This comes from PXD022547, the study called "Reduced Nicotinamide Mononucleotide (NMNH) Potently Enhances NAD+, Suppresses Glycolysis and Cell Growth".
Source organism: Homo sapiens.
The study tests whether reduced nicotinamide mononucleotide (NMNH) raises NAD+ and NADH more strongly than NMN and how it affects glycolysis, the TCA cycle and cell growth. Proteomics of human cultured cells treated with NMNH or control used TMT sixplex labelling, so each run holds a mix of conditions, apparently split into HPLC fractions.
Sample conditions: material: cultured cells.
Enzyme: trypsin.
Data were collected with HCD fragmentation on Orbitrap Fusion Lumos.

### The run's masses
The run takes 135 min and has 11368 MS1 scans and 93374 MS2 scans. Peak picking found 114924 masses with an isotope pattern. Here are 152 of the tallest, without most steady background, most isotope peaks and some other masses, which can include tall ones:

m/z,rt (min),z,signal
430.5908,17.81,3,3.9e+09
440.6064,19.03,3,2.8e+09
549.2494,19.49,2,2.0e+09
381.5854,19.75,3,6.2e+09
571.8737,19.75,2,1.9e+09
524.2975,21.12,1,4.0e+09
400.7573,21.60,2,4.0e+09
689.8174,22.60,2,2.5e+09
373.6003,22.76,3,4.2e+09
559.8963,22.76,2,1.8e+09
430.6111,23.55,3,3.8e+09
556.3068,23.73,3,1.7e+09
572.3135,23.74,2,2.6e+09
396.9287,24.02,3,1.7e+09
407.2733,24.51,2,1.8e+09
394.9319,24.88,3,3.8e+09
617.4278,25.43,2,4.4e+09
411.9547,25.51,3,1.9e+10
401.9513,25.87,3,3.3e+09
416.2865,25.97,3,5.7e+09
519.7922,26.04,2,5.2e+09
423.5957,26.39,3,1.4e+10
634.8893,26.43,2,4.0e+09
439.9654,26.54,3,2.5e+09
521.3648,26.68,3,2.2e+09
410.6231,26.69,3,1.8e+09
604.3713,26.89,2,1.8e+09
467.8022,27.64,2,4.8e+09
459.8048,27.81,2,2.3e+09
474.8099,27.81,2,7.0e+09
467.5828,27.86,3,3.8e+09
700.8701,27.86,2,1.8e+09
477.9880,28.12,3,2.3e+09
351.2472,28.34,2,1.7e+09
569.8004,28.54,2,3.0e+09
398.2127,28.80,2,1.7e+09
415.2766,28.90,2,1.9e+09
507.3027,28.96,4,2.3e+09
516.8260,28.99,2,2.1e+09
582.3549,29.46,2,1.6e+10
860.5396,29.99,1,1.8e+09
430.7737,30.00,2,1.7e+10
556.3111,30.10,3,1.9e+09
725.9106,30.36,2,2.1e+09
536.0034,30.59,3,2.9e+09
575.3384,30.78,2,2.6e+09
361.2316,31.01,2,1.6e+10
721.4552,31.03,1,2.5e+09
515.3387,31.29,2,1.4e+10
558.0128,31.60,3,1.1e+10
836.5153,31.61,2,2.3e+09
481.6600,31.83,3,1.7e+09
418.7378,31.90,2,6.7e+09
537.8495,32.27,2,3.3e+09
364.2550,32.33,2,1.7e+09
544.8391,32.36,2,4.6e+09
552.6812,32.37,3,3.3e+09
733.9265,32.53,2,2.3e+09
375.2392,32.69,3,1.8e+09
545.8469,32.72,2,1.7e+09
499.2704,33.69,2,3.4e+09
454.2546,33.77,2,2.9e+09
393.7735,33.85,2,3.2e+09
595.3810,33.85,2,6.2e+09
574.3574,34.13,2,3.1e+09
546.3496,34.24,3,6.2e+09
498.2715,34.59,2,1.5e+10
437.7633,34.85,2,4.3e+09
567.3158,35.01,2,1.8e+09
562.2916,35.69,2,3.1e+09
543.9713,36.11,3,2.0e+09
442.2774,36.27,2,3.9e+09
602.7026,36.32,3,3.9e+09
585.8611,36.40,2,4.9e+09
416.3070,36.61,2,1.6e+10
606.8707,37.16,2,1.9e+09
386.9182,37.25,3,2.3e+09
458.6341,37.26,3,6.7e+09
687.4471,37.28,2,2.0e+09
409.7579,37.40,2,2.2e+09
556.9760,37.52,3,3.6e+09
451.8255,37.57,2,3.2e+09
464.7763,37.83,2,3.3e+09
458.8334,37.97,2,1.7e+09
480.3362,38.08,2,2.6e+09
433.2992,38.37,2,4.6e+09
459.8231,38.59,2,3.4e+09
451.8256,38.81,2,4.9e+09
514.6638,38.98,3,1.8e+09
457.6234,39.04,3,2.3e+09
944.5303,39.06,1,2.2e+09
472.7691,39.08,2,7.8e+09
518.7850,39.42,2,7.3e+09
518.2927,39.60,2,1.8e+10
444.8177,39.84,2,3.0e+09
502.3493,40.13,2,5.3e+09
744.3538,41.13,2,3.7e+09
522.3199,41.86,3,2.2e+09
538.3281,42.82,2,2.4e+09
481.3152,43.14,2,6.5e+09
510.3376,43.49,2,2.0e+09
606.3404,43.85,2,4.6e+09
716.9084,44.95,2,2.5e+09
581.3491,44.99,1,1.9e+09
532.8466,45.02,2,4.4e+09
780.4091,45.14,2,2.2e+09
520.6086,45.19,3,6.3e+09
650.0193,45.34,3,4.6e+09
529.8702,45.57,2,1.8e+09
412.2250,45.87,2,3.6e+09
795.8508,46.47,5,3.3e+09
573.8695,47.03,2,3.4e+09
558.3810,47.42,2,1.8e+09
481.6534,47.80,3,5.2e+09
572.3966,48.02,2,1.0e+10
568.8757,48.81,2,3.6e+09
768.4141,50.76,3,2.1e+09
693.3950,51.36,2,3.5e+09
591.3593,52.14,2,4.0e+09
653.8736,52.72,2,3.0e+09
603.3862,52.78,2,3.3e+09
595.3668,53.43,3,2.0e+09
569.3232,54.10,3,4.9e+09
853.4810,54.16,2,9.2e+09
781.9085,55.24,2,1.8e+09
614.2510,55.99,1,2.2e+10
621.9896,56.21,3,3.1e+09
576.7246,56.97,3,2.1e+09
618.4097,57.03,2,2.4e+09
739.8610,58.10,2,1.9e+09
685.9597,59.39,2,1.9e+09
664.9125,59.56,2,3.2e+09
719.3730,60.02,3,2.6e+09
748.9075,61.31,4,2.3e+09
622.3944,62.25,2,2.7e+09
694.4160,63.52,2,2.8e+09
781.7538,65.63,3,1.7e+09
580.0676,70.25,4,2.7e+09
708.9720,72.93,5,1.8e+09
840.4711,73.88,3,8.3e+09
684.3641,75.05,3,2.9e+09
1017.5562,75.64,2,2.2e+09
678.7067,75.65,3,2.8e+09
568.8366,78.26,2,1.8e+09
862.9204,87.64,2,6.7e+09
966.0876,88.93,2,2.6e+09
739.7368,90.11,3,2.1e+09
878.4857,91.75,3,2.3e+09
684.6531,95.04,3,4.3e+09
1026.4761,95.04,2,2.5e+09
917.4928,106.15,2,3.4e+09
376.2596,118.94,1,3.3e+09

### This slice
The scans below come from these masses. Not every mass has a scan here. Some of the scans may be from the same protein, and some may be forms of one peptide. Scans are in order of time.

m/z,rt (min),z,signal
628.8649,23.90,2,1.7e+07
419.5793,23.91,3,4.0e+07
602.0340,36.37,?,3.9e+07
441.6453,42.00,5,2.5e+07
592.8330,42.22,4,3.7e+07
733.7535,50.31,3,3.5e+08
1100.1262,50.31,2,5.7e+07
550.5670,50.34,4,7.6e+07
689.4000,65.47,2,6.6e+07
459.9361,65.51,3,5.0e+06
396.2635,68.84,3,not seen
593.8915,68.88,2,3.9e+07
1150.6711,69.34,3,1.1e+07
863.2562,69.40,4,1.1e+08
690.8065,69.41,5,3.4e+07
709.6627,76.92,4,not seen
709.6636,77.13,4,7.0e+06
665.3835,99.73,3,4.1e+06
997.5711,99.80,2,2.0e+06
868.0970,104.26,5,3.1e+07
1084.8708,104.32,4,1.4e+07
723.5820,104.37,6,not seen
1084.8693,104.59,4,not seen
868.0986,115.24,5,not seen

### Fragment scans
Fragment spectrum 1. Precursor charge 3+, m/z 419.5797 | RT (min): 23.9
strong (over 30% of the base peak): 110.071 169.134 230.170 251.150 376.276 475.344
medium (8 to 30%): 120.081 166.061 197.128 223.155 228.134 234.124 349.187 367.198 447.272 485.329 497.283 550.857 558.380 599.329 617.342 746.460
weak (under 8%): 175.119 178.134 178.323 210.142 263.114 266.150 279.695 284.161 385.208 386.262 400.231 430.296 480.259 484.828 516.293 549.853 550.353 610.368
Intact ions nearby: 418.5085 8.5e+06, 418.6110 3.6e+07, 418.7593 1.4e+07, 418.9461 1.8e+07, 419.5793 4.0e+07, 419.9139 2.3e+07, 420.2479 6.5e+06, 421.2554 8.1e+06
Fragment ions: 376.276 y1+ +K(tmt), 475.344 y2+ +V, 251.150 b2+ +IH, 447.272 b4+ +PV, 558.380 y3-CH4SO+, 746.460 y5-CH4SO+, 516.293 b5-H2O+, 617.342 b6-H2O+, 223.155 a2+, 169.134 internal PV-CO, 197.128 internal PV, 266.150 internal PVS-H2O, 284.161 internal PVS, 385.208 internal PVST, 110.071 Imm-H, 230.170 whole tag
Proposed sequence: IHPVSTM(ox)VK(tmt) (99%)

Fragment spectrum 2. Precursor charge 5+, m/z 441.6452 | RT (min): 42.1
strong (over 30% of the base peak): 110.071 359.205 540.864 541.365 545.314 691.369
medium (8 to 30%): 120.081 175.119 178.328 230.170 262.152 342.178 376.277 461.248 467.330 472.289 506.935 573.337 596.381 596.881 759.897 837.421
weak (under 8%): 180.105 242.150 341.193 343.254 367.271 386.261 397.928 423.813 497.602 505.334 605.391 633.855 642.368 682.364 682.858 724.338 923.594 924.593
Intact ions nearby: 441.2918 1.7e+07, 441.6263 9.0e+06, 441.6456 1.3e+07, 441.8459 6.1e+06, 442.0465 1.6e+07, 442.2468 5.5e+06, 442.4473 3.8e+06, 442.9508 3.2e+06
Fragment ions: 175.119 y1+ +R, 262.152 y2+ +S, 359.205 y3+ +P, 180.105 y3++, 472.289 y4+ +I, 573.337 y5+ +T, 343.254 b1+ +(tmt)-I, 545.314 b3+ +SD, 633.855 b9++, 691.369 b10++ +D, 461.248 b10+++, 759.897 b11++ +H, 506.935 b11+++, 341.193 y3-H2O+, 342.178 y3-NH3+, 682.364 b10-H2O++, 682.858 b10-NH3++, 110.071 Imm-H, 230.170 whole tag
Proposed sequence: (tmt)-ISDLHRESVDHLTIPSR (99%)

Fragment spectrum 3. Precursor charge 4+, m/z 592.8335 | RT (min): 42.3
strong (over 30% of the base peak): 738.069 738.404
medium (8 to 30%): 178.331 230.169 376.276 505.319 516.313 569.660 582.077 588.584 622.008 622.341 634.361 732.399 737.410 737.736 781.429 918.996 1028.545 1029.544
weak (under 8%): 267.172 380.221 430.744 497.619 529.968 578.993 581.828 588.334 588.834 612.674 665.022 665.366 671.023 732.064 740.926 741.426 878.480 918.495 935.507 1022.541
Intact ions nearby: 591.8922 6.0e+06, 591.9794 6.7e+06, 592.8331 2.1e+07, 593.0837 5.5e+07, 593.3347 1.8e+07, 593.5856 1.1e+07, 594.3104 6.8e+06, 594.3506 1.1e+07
Fragment ions: 376.276 y1+ +K(tmt), 505.319 y2+ +E, 634.361 y3+ +E, 781.429 y4+ +F, 878.480 y5+ +P, 935.507 y6+ +G, 1022.541 y7+ +S, 740.926 y9++ +TK(tmt), 918.495 y12++ +PEE, 612.674 y12+++, 267.172 b2++ +(tmt)-FR, 380.221 b4++ +PE, 497.619 b9+++, 529.968 b10+++ +P, 578.993 b11+++ +F, 622.008 b12+++ +E, 665.022 b13+++ +E, 430.744 y5-H2O++, 516.313 b2-NH3+, 741.426 b4-H2O+, 737.410 b9-NH3++, 588.334 parent-H2O++++, 588.584 parent-NH3++++, 230.169 whole tag, 588.834 parent-NH3++++ 13C, 622.341 b12+++ 13C, 918.996 y12++ 13C
Proposed sequence: (tmt)-FRPEETK(tmt)SGPFEEK(tmt) (99%)

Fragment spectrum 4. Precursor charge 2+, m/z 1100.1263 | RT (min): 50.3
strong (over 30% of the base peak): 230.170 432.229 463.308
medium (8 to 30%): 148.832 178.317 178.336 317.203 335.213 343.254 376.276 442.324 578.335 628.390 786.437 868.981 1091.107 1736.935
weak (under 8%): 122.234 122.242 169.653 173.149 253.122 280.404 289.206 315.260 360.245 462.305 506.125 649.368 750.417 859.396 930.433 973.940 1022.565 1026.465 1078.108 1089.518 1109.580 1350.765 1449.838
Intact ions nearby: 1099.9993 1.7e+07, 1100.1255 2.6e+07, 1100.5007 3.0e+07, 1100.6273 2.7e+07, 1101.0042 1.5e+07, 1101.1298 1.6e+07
Fragment ions: 376.276 y1+ +K(tmt), 463.308 y2+ +S, 578.335 y3+ +N(deam), 649.368 y4+ +A, 750.417 y5+ +T, 786.437 y10++, 343.254 b1+ +(tmt)-I, 442.324 b2+ +V, 628.390 b4+ +AD, 1350.765 b8+, 1449.838 b9+ +V, 1736.935 b12+ +TAN(deam), 868.981 b12++, 315.260 a1+, 1091.107 parent-H2O++, 230.170 whole tag
Proposed sequence: (tmt)-IVADK(tmt)DYSVTAN(deam)SK(tmt) (99%)

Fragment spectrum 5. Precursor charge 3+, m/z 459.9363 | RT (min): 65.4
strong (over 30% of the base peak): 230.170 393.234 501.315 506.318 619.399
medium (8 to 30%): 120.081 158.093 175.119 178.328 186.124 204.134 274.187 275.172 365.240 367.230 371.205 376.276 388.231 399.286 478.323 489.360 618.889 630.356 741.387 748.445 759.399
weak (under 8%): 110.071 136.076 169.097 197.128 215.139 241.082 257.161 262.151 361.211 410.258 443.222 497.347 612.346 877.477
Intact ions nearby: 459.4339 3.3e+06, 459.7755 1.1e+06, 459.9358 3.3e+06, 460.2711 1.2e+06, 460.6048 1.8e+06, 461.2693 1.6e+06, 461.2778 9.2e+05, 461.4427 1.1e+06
Fragment ions: 175.119 y1+ +R, 274.187 y2+ +V, 388.231 y3+ +N, 501.315 y4+ +L, 630.356 y5+ +E, 759.399 y6+ +E, 393.234 b1+ +(tmt)-Y, 506.318 b2+ +I, 619.399 b3+ +I, 748.445 b4+ +E, 158.093 y1-NH3+, 257.161 y2-NH3+, 371.205 y3-NH3+, 612.346 y5-H2O+, 741.387 y6-H2O+, 365.240 a1+, 478.323 a2+, 136.076 Imm-Y, 230.170 whole tag
Proposed sequence: (tmt)-YIIEELNVR (99%)

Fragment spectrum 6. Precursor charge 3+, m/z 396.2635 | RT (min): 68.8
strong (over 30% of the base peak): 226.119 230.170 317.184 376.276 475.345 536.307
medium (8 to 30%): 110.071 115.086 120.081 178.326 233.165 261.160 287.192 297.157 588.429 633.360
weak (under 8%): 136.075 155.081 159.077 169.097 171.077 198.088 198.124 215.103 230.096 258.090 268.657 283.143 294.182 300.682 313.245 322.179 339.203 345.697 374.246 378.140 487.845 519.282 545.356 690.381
Fragment ions: 376.276 y1+ +K(tmt), 475.345 y2+ +V, 588.429 y3+ +I, 261.160 b2+ +FI, 374.246 b3+ +I, 233.165 a2+, 339.203 internal IPQ, 120.081 Imm-F, 230.170 whole tag
Proposed sequence: FIIPQIVK(tmt) (98%)

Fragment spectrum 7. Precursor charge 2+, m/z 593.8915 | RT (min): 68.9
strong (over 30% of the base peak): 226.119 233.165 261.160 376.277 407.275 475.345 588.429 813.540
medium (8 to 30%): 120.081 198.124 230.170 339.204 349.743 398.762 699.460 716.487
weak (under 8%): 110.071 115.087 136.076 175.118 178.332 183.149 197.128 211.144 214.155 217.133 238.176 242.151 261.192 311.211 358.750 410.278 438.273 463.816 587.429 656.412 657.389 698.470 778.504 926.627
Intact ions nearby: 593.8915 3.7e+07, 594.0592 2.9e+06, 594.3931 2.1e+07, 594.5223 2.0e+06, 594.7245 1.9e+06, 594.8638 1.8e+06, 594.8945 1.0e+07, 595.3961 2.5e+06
Same neutral mass as scan 6, in a different charge state and at about the same time. The peaks in common include that scan's b2+, y1+, y2+ and y3+.
Fragment ions: 376.277 y1+ +K(tmt), 475.345 y2+ +V, 588.429 y3+ +I, 716.487 y4+ +Q, 358.750 y4++, 813.540 y5+ +P, 407.275 y5++, 926.627 y6+ +I, 463.816 y6++, 261.160 b2+ +FI, 699.460 y4-NH3+, 398.762 y5-NH3++, 233.165 a2+, 183.149 internal IP-CO, 198.124 internal PQ-CO, 211.144 internal IP, 214.155 internal QI-CO, 226.119 internal PQ, 242.151 internal QI, 339.204 internal IPQ, 438.273 internal PQIV, 120.081 Imm-F, 230.170 whole tag
Proposed sequence: FIIPQIVK(tmt) (99%)

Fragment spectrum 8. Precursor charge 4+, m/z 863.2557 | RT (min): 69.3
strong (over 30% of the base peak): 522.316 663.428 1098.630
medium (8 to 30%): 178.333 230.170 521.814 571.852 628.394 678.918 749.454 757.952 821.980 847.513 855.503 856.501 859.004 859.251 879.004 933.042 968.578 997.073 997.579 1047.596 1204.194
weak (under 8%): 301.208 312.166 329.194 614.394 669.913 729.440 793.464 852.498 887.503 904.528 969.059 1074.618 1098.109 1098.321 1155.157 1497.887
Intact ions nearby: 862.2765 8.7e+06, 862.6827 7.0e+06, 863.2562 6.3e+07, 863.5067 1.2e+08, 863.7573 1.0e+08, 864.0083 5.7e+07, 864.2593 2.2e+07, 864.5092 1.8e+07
Fragment ions: 329.194 y3+ +GPR, 855.503 y8+, 968.578 y9+ +L, 663.428 y10++ +K(tmt), 1497.887 y12+ +GD, 749.454 y12++, 847.513 y14++ +PV, 904.528 y15++ +N, 933.042 y16++ +G, 997.073 y18++ +GA, 1047.596 y19++ +T, 1098.109 y20++ +T, 1204.194 y22++ +VL, 301.208 b1+ +(tmt)-A, 522.316 b6++, 571.852 b7++ +V, 628.394 b8++ +L, 678.918 b9++ +T, 729.440 b10++ +T, 757.952 b11++ +G, 793.464 b12++ +A, 821.980 b13++ +G, 879.004 b14++ +N, 312.166 y3-NH3+, 669.913 b9-H2O++, 859.004 parent-NH3++++, 230.170 whole tag, 856.501 y8+ 13C, 859.251 parent-NH3++++ 13C, 997.579 y18++ 13C
Proposed sequence: (tmt)-AAQK(tmt)ADVLTTGAGNPVGDK(tmt)LNVITVGPR (99%)

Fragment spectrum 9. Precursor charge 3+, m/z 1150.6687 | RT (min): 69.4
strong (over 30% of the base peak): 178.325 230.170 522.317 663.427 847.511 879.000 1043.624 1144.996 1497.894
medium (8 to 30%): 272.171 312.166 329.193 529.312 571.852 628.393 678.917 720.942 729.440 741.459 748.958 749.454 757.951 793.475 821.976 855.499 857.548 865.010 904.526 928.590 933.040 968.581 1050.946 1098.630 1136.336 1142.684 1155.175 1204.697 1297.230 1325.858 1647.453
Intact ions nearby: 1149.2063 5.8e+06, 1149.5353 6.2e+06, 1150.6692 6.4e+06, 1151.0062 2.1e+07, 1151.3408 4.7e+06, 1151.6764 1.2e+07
The same neutral mass as scan 8, at another charge and at about the same time. The peaks in common include scan 8's y8+, y9+, y10++, y12+, y12++, y14++, y15++ and y16++.
Fragment ions: 272.171 y2+ +PR, 329.193 y3+ +G, 529.312 y5+ +TV, 741.459 y7+ +VI, 855.499 y8+ +N, 968.581 y9+ +L, 1325.858 y10+ +K(tmt), 663.427 y10++, 720.942 y11++ +D, 1497.894 y12+ +G, 749.454 y12++, 847.511 y14++ +PV, 904.526 y15++ +N, 933.040 y16++ +G, 1297.230 y24++, 857.548 b4+, 928.590 b5+ +A, 1043.624 b6+ +D, 522.317 b6++, 1142.684 b7+ +V, 571.852 b7++, 628.393 b8++ +L, 678.917 b9++ +T, 729.440 b10++ +T, 757.951 b11++ +G, 793.475 b12++ +A, 821.976 b13++ +G, 879.000 b14++ +N, 312.166 y3-NH3+, 748.958 b11-H2O++, 1144.996 parent-NH3+++, 230.170 whole tag
Proposed sequence: (tmt)-AAQK(tmt)ADVLTTGAGNPVGDK(tmt)LNVITVGPR (99%)

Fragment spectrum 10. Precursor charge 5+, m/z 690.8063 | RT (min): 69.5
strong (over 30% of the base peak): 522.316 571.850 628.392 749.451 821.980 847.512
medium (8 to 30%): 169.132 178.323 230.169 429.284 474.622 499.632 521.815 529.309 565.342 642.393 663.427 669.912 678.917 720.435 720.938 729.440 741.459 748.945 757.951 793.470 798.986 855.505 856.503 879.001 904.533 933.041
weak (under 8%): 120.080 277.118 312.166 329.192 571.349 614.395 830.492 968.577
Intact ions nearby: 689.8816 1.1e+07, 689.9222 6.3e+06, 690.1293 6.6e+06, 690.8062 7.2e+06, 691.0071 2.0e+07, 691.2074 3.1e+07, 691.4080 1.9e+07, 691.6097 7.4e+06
The same neutral mass as scan 8, in a different charge state and at about the same time. Recurring here: scan 8's b14++, y3+, y8+, y10++, y12++, y14++, y15++ and y16++.
Fragment ions: 329.192 y3+ +GPR, 529.309 y5+ +TV, 642.393 y6+ +I, 741.459 y7+ +V, 855.505 y8+ +N, 663.427 y10++ +K(tmt)L, 720.938 y11++ +D, 749.451 y12++ +G, 798.986 y13++ +V, 847.512 y14++ +P, 565.342 y14+++, 904.533 y15++ +N, 933.041 y16++ +G, 429.284 b4++, 522.316 b6++ +AD, 571.850 b7++ +V, 628.392 b8++ +L, 678.917 b9++ +T, 729.440 b10++ +T, 757.951 b11++ +G, 793.470 b12++ +A, 821.980 b13++ +G, 879.001 b14++ +N, 312.166 y3-NH3+, 669.912 b9-H2O++, 720.435 b10-H2O++, 748.945 b11-H2O++, 230.169 whole tag
Proposed sequence: (tmt)-AAQK(tmt)ADVLTTGAGNPVGDK(tmt)LNVITVGPR (99%)

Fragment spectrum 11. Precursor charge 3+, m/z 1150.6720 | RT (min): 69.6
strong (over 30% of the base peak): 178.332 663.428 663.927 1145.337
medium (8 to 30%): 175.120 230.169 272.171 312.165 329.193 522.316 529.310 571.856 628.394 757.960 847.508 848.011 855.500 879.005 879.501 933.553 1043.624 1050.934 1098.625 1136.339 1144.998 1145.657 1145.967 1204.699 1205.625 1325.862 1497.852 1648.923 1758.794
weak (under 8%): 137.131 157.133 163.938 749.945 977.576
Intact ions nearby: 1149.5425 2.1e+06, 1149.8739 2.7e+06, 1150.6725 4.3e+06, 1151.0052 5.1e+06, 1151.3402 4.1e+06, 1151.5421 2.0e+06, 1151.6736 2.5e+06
Same neutral mass as scan 8, at another charge and at about the same time. Shared peaks include that scan's b7++, b8++, b11++, b14++, y3+, y8+, y10++ and y14++.
Fragment ions: 175.120 y1+ +R, 272.171 y2+ +P, 329.193 y3+ +G, 529.310 y5+ +TV, 855.500 y8+ +NVI, 1325.862 y10+ +K(tmt)L, 663.428 y10++, 847.508 y14++, 1043.624 b6+, 522.316 b6++, 571.856 b7++ +V, 628.394 b8++ +L, 757.960 b11++ +TTG, 879.005 b14++ +AGN, 312.165 y3-NH3+, 1145.657 y21-H2O++, 1497.852 b11-NH3+, 1144.998 parent-NH3+++, 230.169 whole tag, 663.927 y10++ 13C, 848.011 y14++ 13C, 879.501 b14++ 13C, 1145.337 parent-NH3+++ 13C
Proposed sequence: (tmt)-AAQK(tmt)ADVLTTGAGNPVGDK(tmt)LNVITVGPR (90%)

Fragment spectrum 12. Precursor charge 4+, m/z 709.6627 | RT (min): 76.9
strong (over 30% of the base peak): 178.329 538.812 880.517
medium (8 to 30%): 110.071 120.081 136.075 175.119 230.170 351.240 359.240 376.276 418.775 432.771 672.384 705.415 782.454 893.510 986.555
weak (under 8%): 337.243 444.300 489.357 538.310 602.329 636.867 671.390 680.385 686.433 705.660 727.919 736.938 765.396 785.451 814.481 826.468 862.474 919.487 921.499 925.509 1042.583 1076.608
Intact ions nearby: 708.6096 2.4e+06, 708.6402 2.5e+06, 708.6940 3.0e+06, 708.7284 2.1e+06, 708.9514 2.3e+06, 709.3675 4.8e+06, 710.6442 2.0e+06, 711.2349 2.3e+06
Fragment ions: 175.119 y1+ +R, 359.240 y3+ +AL, 602.329 y6+ +GAD, 765.396 y7+ +Y, 782.454 y12++, 880.517 y14++ +PV, 986.555 y16++ +PD, 351.240 b2++ +(tmt)-K(tmt)N, 432.771 b3++ +Y, 1076.608 b5+ +PD, 538.812 b5++, 636.867 b7++ +PV, 680.385 b8++ +S, 736.938 b9++ +I, 826.468 b16+++, 671.390 b8-H2O++, 727.919 b9-H2O++, 705.415 parent-NH3++++, 136.075 Imm-Y, 230.170 whole tag, 705.660 parent-NH3++++ 13C
Proposed sequence: (tmt)-K(tmt)NYPDPVSIIQK(tmt)YGADALR (99%)

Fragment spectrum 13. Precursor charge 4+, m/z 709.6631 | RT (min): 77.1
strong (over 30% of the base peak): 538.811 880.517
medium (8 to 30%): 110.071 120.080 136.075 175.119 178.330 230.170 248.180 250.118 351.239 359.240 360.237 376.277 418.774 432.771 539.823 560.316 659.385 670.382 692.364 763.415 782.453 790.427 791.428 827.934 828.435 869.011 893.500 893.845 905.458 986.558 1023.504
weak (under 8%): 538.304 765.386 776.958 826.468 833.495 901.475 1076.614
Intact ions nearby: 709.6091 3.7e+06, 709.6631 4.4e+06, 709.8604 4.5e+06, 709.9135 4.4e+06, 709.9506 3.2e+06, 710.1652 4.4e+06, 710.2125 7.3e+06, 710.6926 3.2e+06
The same precursor as scan 12 and at about the same time. Shared peaks include that scan's b5++, b16+++, y1+, y3+, y7+, y12++, y14++ and y16++.
Fragment ions: 175.119 y1+ +R, 359.240 y3+ +AL, 765.386 y7+, 782.453 y12++, 880.517 y14++ +PV, 986.558 y16++ +PD, 351.239 b2++ +(tmt)-K(tmt)N, 432.771 b3++ +Y, 1076.614 b5+ +PD, 538.811 b5++, 826.468 b16+++, 136.075 Imm-Y, 230.170 whole tag
Proposed sequence: (tmt)-K(tmt)NYPDPVSIIQK(tmt)YGADALR (90%)

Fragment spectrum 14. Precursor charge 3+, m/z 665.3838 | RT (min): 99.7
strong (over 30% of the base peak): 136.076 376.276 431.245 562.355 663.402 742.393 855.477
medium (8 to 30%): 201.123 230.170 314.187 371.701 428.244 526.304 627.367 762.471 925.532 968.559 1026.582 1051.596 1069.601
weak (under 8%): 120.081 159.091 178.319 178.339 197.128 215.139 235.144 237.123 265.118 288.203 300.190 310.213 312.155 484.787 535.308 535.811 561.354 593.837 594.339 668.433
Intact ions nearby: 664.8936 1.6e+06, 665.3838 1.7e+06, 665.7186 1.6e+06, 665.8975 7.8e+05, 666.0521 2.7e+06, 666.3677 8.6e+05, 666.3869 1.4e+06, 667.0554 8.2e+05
Fragment ions: 376.276 y1+ +K(tmt), 562.355 y2+ +W, 663.402 y3+ +T, 762.471 y4+ +V, 925.532 y5+ +Y, 1026.582 y6+ +T, 431.245 b2+ +(tmt)-SN, 627.367 b4+ +PV, 742.393 b5+ +D, 855.477 b6+ +I, 968.559 b7+ +L, 1069.601 b8+ +T, 1051.596 b8-H2O+, 197.128 internal PV, 201.123 internal VT, 215.139 internal LT, 237.123 internal TY-CO, 265.118 internal TY, 312.155 internal PVD, 136.076 Imm-Y, 159.091 Imm-W, 230.170 whole tag
Proposed sequence: (tmt)-SNPVDILTYVTWK(tmt) (99%)

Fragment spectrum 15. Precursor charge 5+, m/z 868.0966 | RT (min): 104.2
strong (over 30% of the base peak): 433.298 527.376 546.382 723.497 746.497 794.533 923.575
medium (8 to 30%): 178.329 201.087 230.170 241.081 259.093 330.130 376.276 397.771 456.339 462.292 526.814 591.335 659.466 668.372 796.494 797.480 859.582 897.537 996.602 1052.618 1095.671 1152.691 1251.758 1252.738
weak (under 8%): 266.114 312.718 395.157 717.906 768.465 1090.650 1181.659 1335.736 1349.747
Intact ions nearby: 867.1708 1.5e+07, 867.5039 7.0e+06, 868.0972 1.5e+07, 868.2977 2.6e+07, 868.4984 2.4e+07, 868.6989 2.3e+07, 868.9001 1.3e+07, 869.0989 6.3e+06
Fragment ions: 376.276 y1+ +K(tmt), 433.298 y2+ +G, 546.382 y3+ +L, 659.466 y4+ +I, 746.497 y5+ +S, 859.582 y6+ +I, 1090.650 y8+ +C(cam)A, 1349.747 y11+ +GMA, 456.339 b2+ +(tmt)-LI, 527.376 b3+ +A, 723.497 b5+ +PV, 794.533 b6+ +A, 923.575 b7+ +E, 1052.618 b8+ +E, 1181.659 b9+ +E, 1335.736 b11-H2O+, 201.087 internal AE, 241.081 internal EE-H2O, 259.093 internal EE, 330.130 internal AEE, 796.494 internal PNNK(tmt)I, 897.537 internal PNNK(tmt)IT, 230.170 whole tag
Proposed sequence: (tmt)-LIAPVAEEEATVPNNK(tmt)ITVVGVGQVGMAC(cam)AISILGK(tmt) (90%)

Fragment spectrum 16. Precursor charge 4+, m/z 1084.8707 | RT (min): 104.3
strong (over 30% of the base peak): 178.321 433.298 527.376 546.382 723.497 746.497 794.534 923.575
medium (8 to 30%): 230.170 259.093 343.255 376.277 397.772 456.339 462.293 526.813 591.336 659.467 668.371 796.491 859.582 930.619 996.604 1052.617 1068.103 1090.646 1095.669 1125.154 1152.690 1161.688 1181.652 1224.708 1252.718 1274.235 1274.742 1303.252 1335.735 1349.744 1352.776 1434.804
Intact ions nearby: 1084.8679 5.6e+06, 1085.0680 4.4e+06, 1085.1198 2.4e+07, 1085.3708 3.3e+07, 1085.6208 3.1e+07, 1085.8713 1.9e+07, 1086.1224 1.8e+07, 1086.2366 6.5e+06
The same neutral mass as scan 15, at another charge and at about the same time. Recurring here: that scan's y1+, y2+, y3+, y4+, y5+, y6+, y8+ and y11+.
Fragment ions: 376.277 y1+ +K(tmt), 433.298 y2+ +G, 546.382 y3+ +L, 659.467 y4+ +I, 746.497 y5+ +S, 859.582 y6+ +I, 930.619 y7+ +A, 1090.646 y8+ +C(cam), 1161.688 y9+ +A, 1349.744 y11+ +GM, 343.255 b1+ +(tmt)-L, 456.339 b2+ +I, 527.376 b3+ +A, 723.497 b5+ +PV, 794.534 b6+ +A, 923.575 b7+ +E, 1052.617 b8+ +E, 1181.652 b9+ +E, 1068.103 b16++, 1224.708 b19++ +ITV, 1274.235 b20++ +V, 1335.735 b11-H2O+, 1434.804 b12-H2O+, 259.093 internal EE, 796.491 internal PNNK(tmt)I, 230.170 whole tag, 1274.742 b20++ 13C
Proposed sequence: (tmt)-LIAPVAEEEATVPNNK(tmt)ITVVGVGQVGMAC(cam)AISILGK(tmt) (99%)

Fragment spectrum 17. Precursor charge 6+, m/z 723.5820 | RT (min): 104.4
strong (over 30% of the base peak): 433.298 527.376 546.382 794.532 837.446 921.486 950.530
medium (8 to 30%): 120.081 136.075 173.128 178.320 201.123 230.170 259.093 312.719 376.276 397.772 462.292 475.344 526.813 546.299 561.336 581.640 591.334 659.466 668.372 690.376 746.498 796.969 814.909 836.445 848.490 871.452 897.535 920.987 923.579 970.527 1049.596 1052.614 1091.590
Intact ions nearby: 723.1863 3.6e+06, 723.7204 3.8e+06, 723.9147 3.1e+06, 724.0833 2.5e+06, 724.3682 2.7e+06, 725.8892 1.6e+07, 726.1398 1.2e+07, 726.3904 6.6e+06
The same neutral mass as scan 15, in a different charge state and at about the same time. Shared peaks include scan 15's b6+, b7+, b8+, y1+, y2+, y3+, y4+ and y5+.
Fragment ions: 376.276 y1+ +K(tmt), 433.298 y2+ +G, 546.382 y3+ +L, 659.466 y4+ +I, 746.498 y5+ +S, 527.376 b3+ +(tmt)-LIA, 794.532 b6+ +PVA, 923.579 b7+ +E, 1052.614 b8+ +E, 897.535 internal PNNK(tmt)IT, 230.170 whole tag
Proposed sequence: (tmt)-LIAPVAEEEATVPNNK(tmt)ITVVGVGQVGMAC(cam)AISILGK(tmt) (90%)

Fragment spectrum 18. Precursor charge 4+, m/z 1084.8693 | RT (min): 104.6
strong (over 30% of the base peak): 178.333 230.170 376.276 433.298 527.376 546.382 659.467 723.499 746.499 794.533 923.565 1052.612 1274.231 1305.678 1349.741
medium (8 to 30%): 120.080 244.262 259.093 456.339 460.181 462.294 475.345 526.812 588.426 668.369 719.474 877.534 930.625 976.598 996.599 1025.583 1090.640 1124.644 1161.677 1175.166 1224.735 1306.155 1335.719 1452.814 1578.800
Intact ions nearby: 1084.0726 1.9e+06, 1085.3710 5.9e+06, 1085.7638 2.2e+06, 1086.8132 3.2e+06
Same neutral mass as scan 17, at another charge and at about the same time. Shared peaks include scan 17's b6+, b7+, b8+, y1+, y2+, y3+, y4+ and y5+.
Fragment ions: 376.276 y1+ +K(tmt), 433.298 y2+ +G, 546.382 y3+ +L, 659.467 y4+ +I, 746.499 y5+ +S, 930.625 y7+ +AI, 1090.640 y8+ +C(cam), 1161.677 y9+ +A, 1349.741 y11+ +GM, 456.339 b2+ +(tmt)-LI, 527.376 b3+ +A, 723.499 b5+ +PV, 794.533 b6+ +A, 923.565 b7+ +E, 1052.612 b8+ +E, 1452.814 b12+, 1124.644 b17++, 1175.166 b18++ +T, 1274.231 b20++ +VV, 1335.719 b11-H2O+, 259.093 internal EE, 230.170 whole tag
Proposed sequence: (tmt)-LIAPVAEEEATVPNNK(tmt)ITVVGVGQVGMAC(cam)AISILGK(tmt) (99%)

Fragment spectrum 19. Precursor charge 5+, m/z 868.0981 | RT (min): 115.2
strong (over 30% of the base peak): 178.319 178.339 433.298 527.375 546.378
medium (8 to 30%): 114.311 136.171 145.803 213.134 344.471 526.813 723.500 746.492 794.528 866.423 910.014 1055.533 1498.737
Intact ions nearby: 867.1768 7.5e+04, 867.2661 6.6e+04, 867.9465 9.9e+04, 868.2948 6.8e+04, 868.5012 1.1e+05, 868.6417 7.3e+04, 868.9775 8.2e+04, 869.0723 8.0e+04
The same neutral mass as scan 16, at another charge, but 11 min later. The peaks in common include that scan's b3+, b5+, b6+, y2+, y3+ and y5+.
Fragment ions: 433.298 y2+ +GK(tmt), 546.378 y3+ +L, 746.492 y5+ +SI, 527.375 b3+ +(tmt)-LIA, 723.500 b5+ +PV, 794.528 b6+ +A
Proposed sequence: (tmt)-LIAPVAEEEATVPNNK(tmt)ITVVGVGQVGMAC(cam)AISILGK(tmt) (60%)

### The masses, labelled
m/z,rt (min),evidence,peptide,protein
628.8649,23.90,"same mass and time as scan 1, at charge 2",IHPVSTM(ox)VK(tmt),LDHB
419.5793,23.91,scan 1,IHPVSTM(ox)VK(tmt),LDHB
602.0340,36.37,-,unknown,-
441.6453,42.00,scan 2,(tmt)-ISDLHRESVDHLTIPSR,IARS1
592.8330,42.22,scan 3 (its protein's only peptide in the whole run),(tmt)-FRPEETK(tmt)SGPFEEK(tmt),MRPL2 (rests on one peptide)
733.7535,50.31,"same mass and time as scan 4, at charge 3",(tmt)-IVADK(tmt)DYSVTAN(deam)SK(tmt),LDHB
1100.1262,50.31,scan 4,(tmt)-IVADK(tmt)DYSVTAN(deam)SK(tmt),LDHB
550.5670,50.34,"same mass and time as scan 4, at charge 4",(tmt)-IVADK(tmt)DYSVTAN(deam)SK(tmt),LDHB
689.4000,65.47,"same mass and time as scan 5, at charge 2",(tmt)-YIIEELNVR,IARS1
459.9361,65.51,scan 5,(tmt)-YIIEELNVR,IARS1
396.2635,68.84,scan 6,FIIPQIVK(tmt),LDHB
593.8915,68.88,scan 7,FIIPQIVK(tmt),LDHB
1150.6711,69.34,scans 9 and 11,(tmt)-AAQK(tmt)ADVLTTGAGNPVGDK(tmt)LNVITVGPR,CAT
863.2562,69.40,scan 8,(tmt)-AAQK(tmt)ADVLTTGAGNPVGDK(tmt)LNVITVGPR,CAT
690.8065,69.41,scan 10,(tmt)-AAQK(tmt)ADVLTTGAGNPVGDK(tmt)LNVITVGPR,CAT
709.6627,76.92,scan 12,(tmt)-K(tmt)NYPDPVSIIQK(tmt)YGADALR,IARS1
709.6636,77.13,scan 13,(tmt)-K(tmt)NYPDPVSIIQK(tmt)YGADALR,IARS1
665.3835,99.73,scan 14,(tmt)-SNPVDILTYVTWK(tmt),LDHB
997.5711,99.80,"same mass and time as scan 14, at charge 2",(tmt)-SNPVDILTYVTWK(tmt),LDHB
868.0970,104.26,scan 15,(tmt)-LIAPVAEEEATVPNNK(tmt)ITVVGVGQVGMAC(cam)AISILGK(tmt),LDHB
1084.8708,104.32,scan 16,(tmt)-LIAPVAEEEATVPNNK(tmt)ITVVGVGQVGMAC(cam)AISILGK(tmt),LDHB
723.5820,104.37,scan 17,(tmt)-LIAPVAEEEATVPNNK(tmt)ITVVGVGQVGMAC(cam)AISILGK(tmt),LDHB
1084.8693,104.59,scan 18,(tmt)-LIAPVAEEEATVPNNK(tmt)ITVVGVGQVGMAC(cam)AISILGK(tmt),LDHB
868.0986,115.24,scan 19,(tmt)-LIAPVAEEEATVPNNK(tmt)ITVVGVGQVGMAC(cam)AISILGK(tmt) (uncertain),"LDHB, if the peptide is right"

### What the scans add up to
- Scans 1, 4, 6, 7, 14, 15, 16, 17 and 18: 5 peptides of L-lactate dehydrogenase B chain (LDHB, P07195). These scans cover residues 8-43, 78-91, 120-127, 138-150 and 271-279 of its 334 residues. Scan 19 may belong here too.
- Scans 2, 5, 12 and 13: 3 peptides of Isoleucine--tRNA ligase, cytoplasmic (IARS1, P41252). These scans cover residues 495-511, 606-624 and 869-877 of its 1262 residues.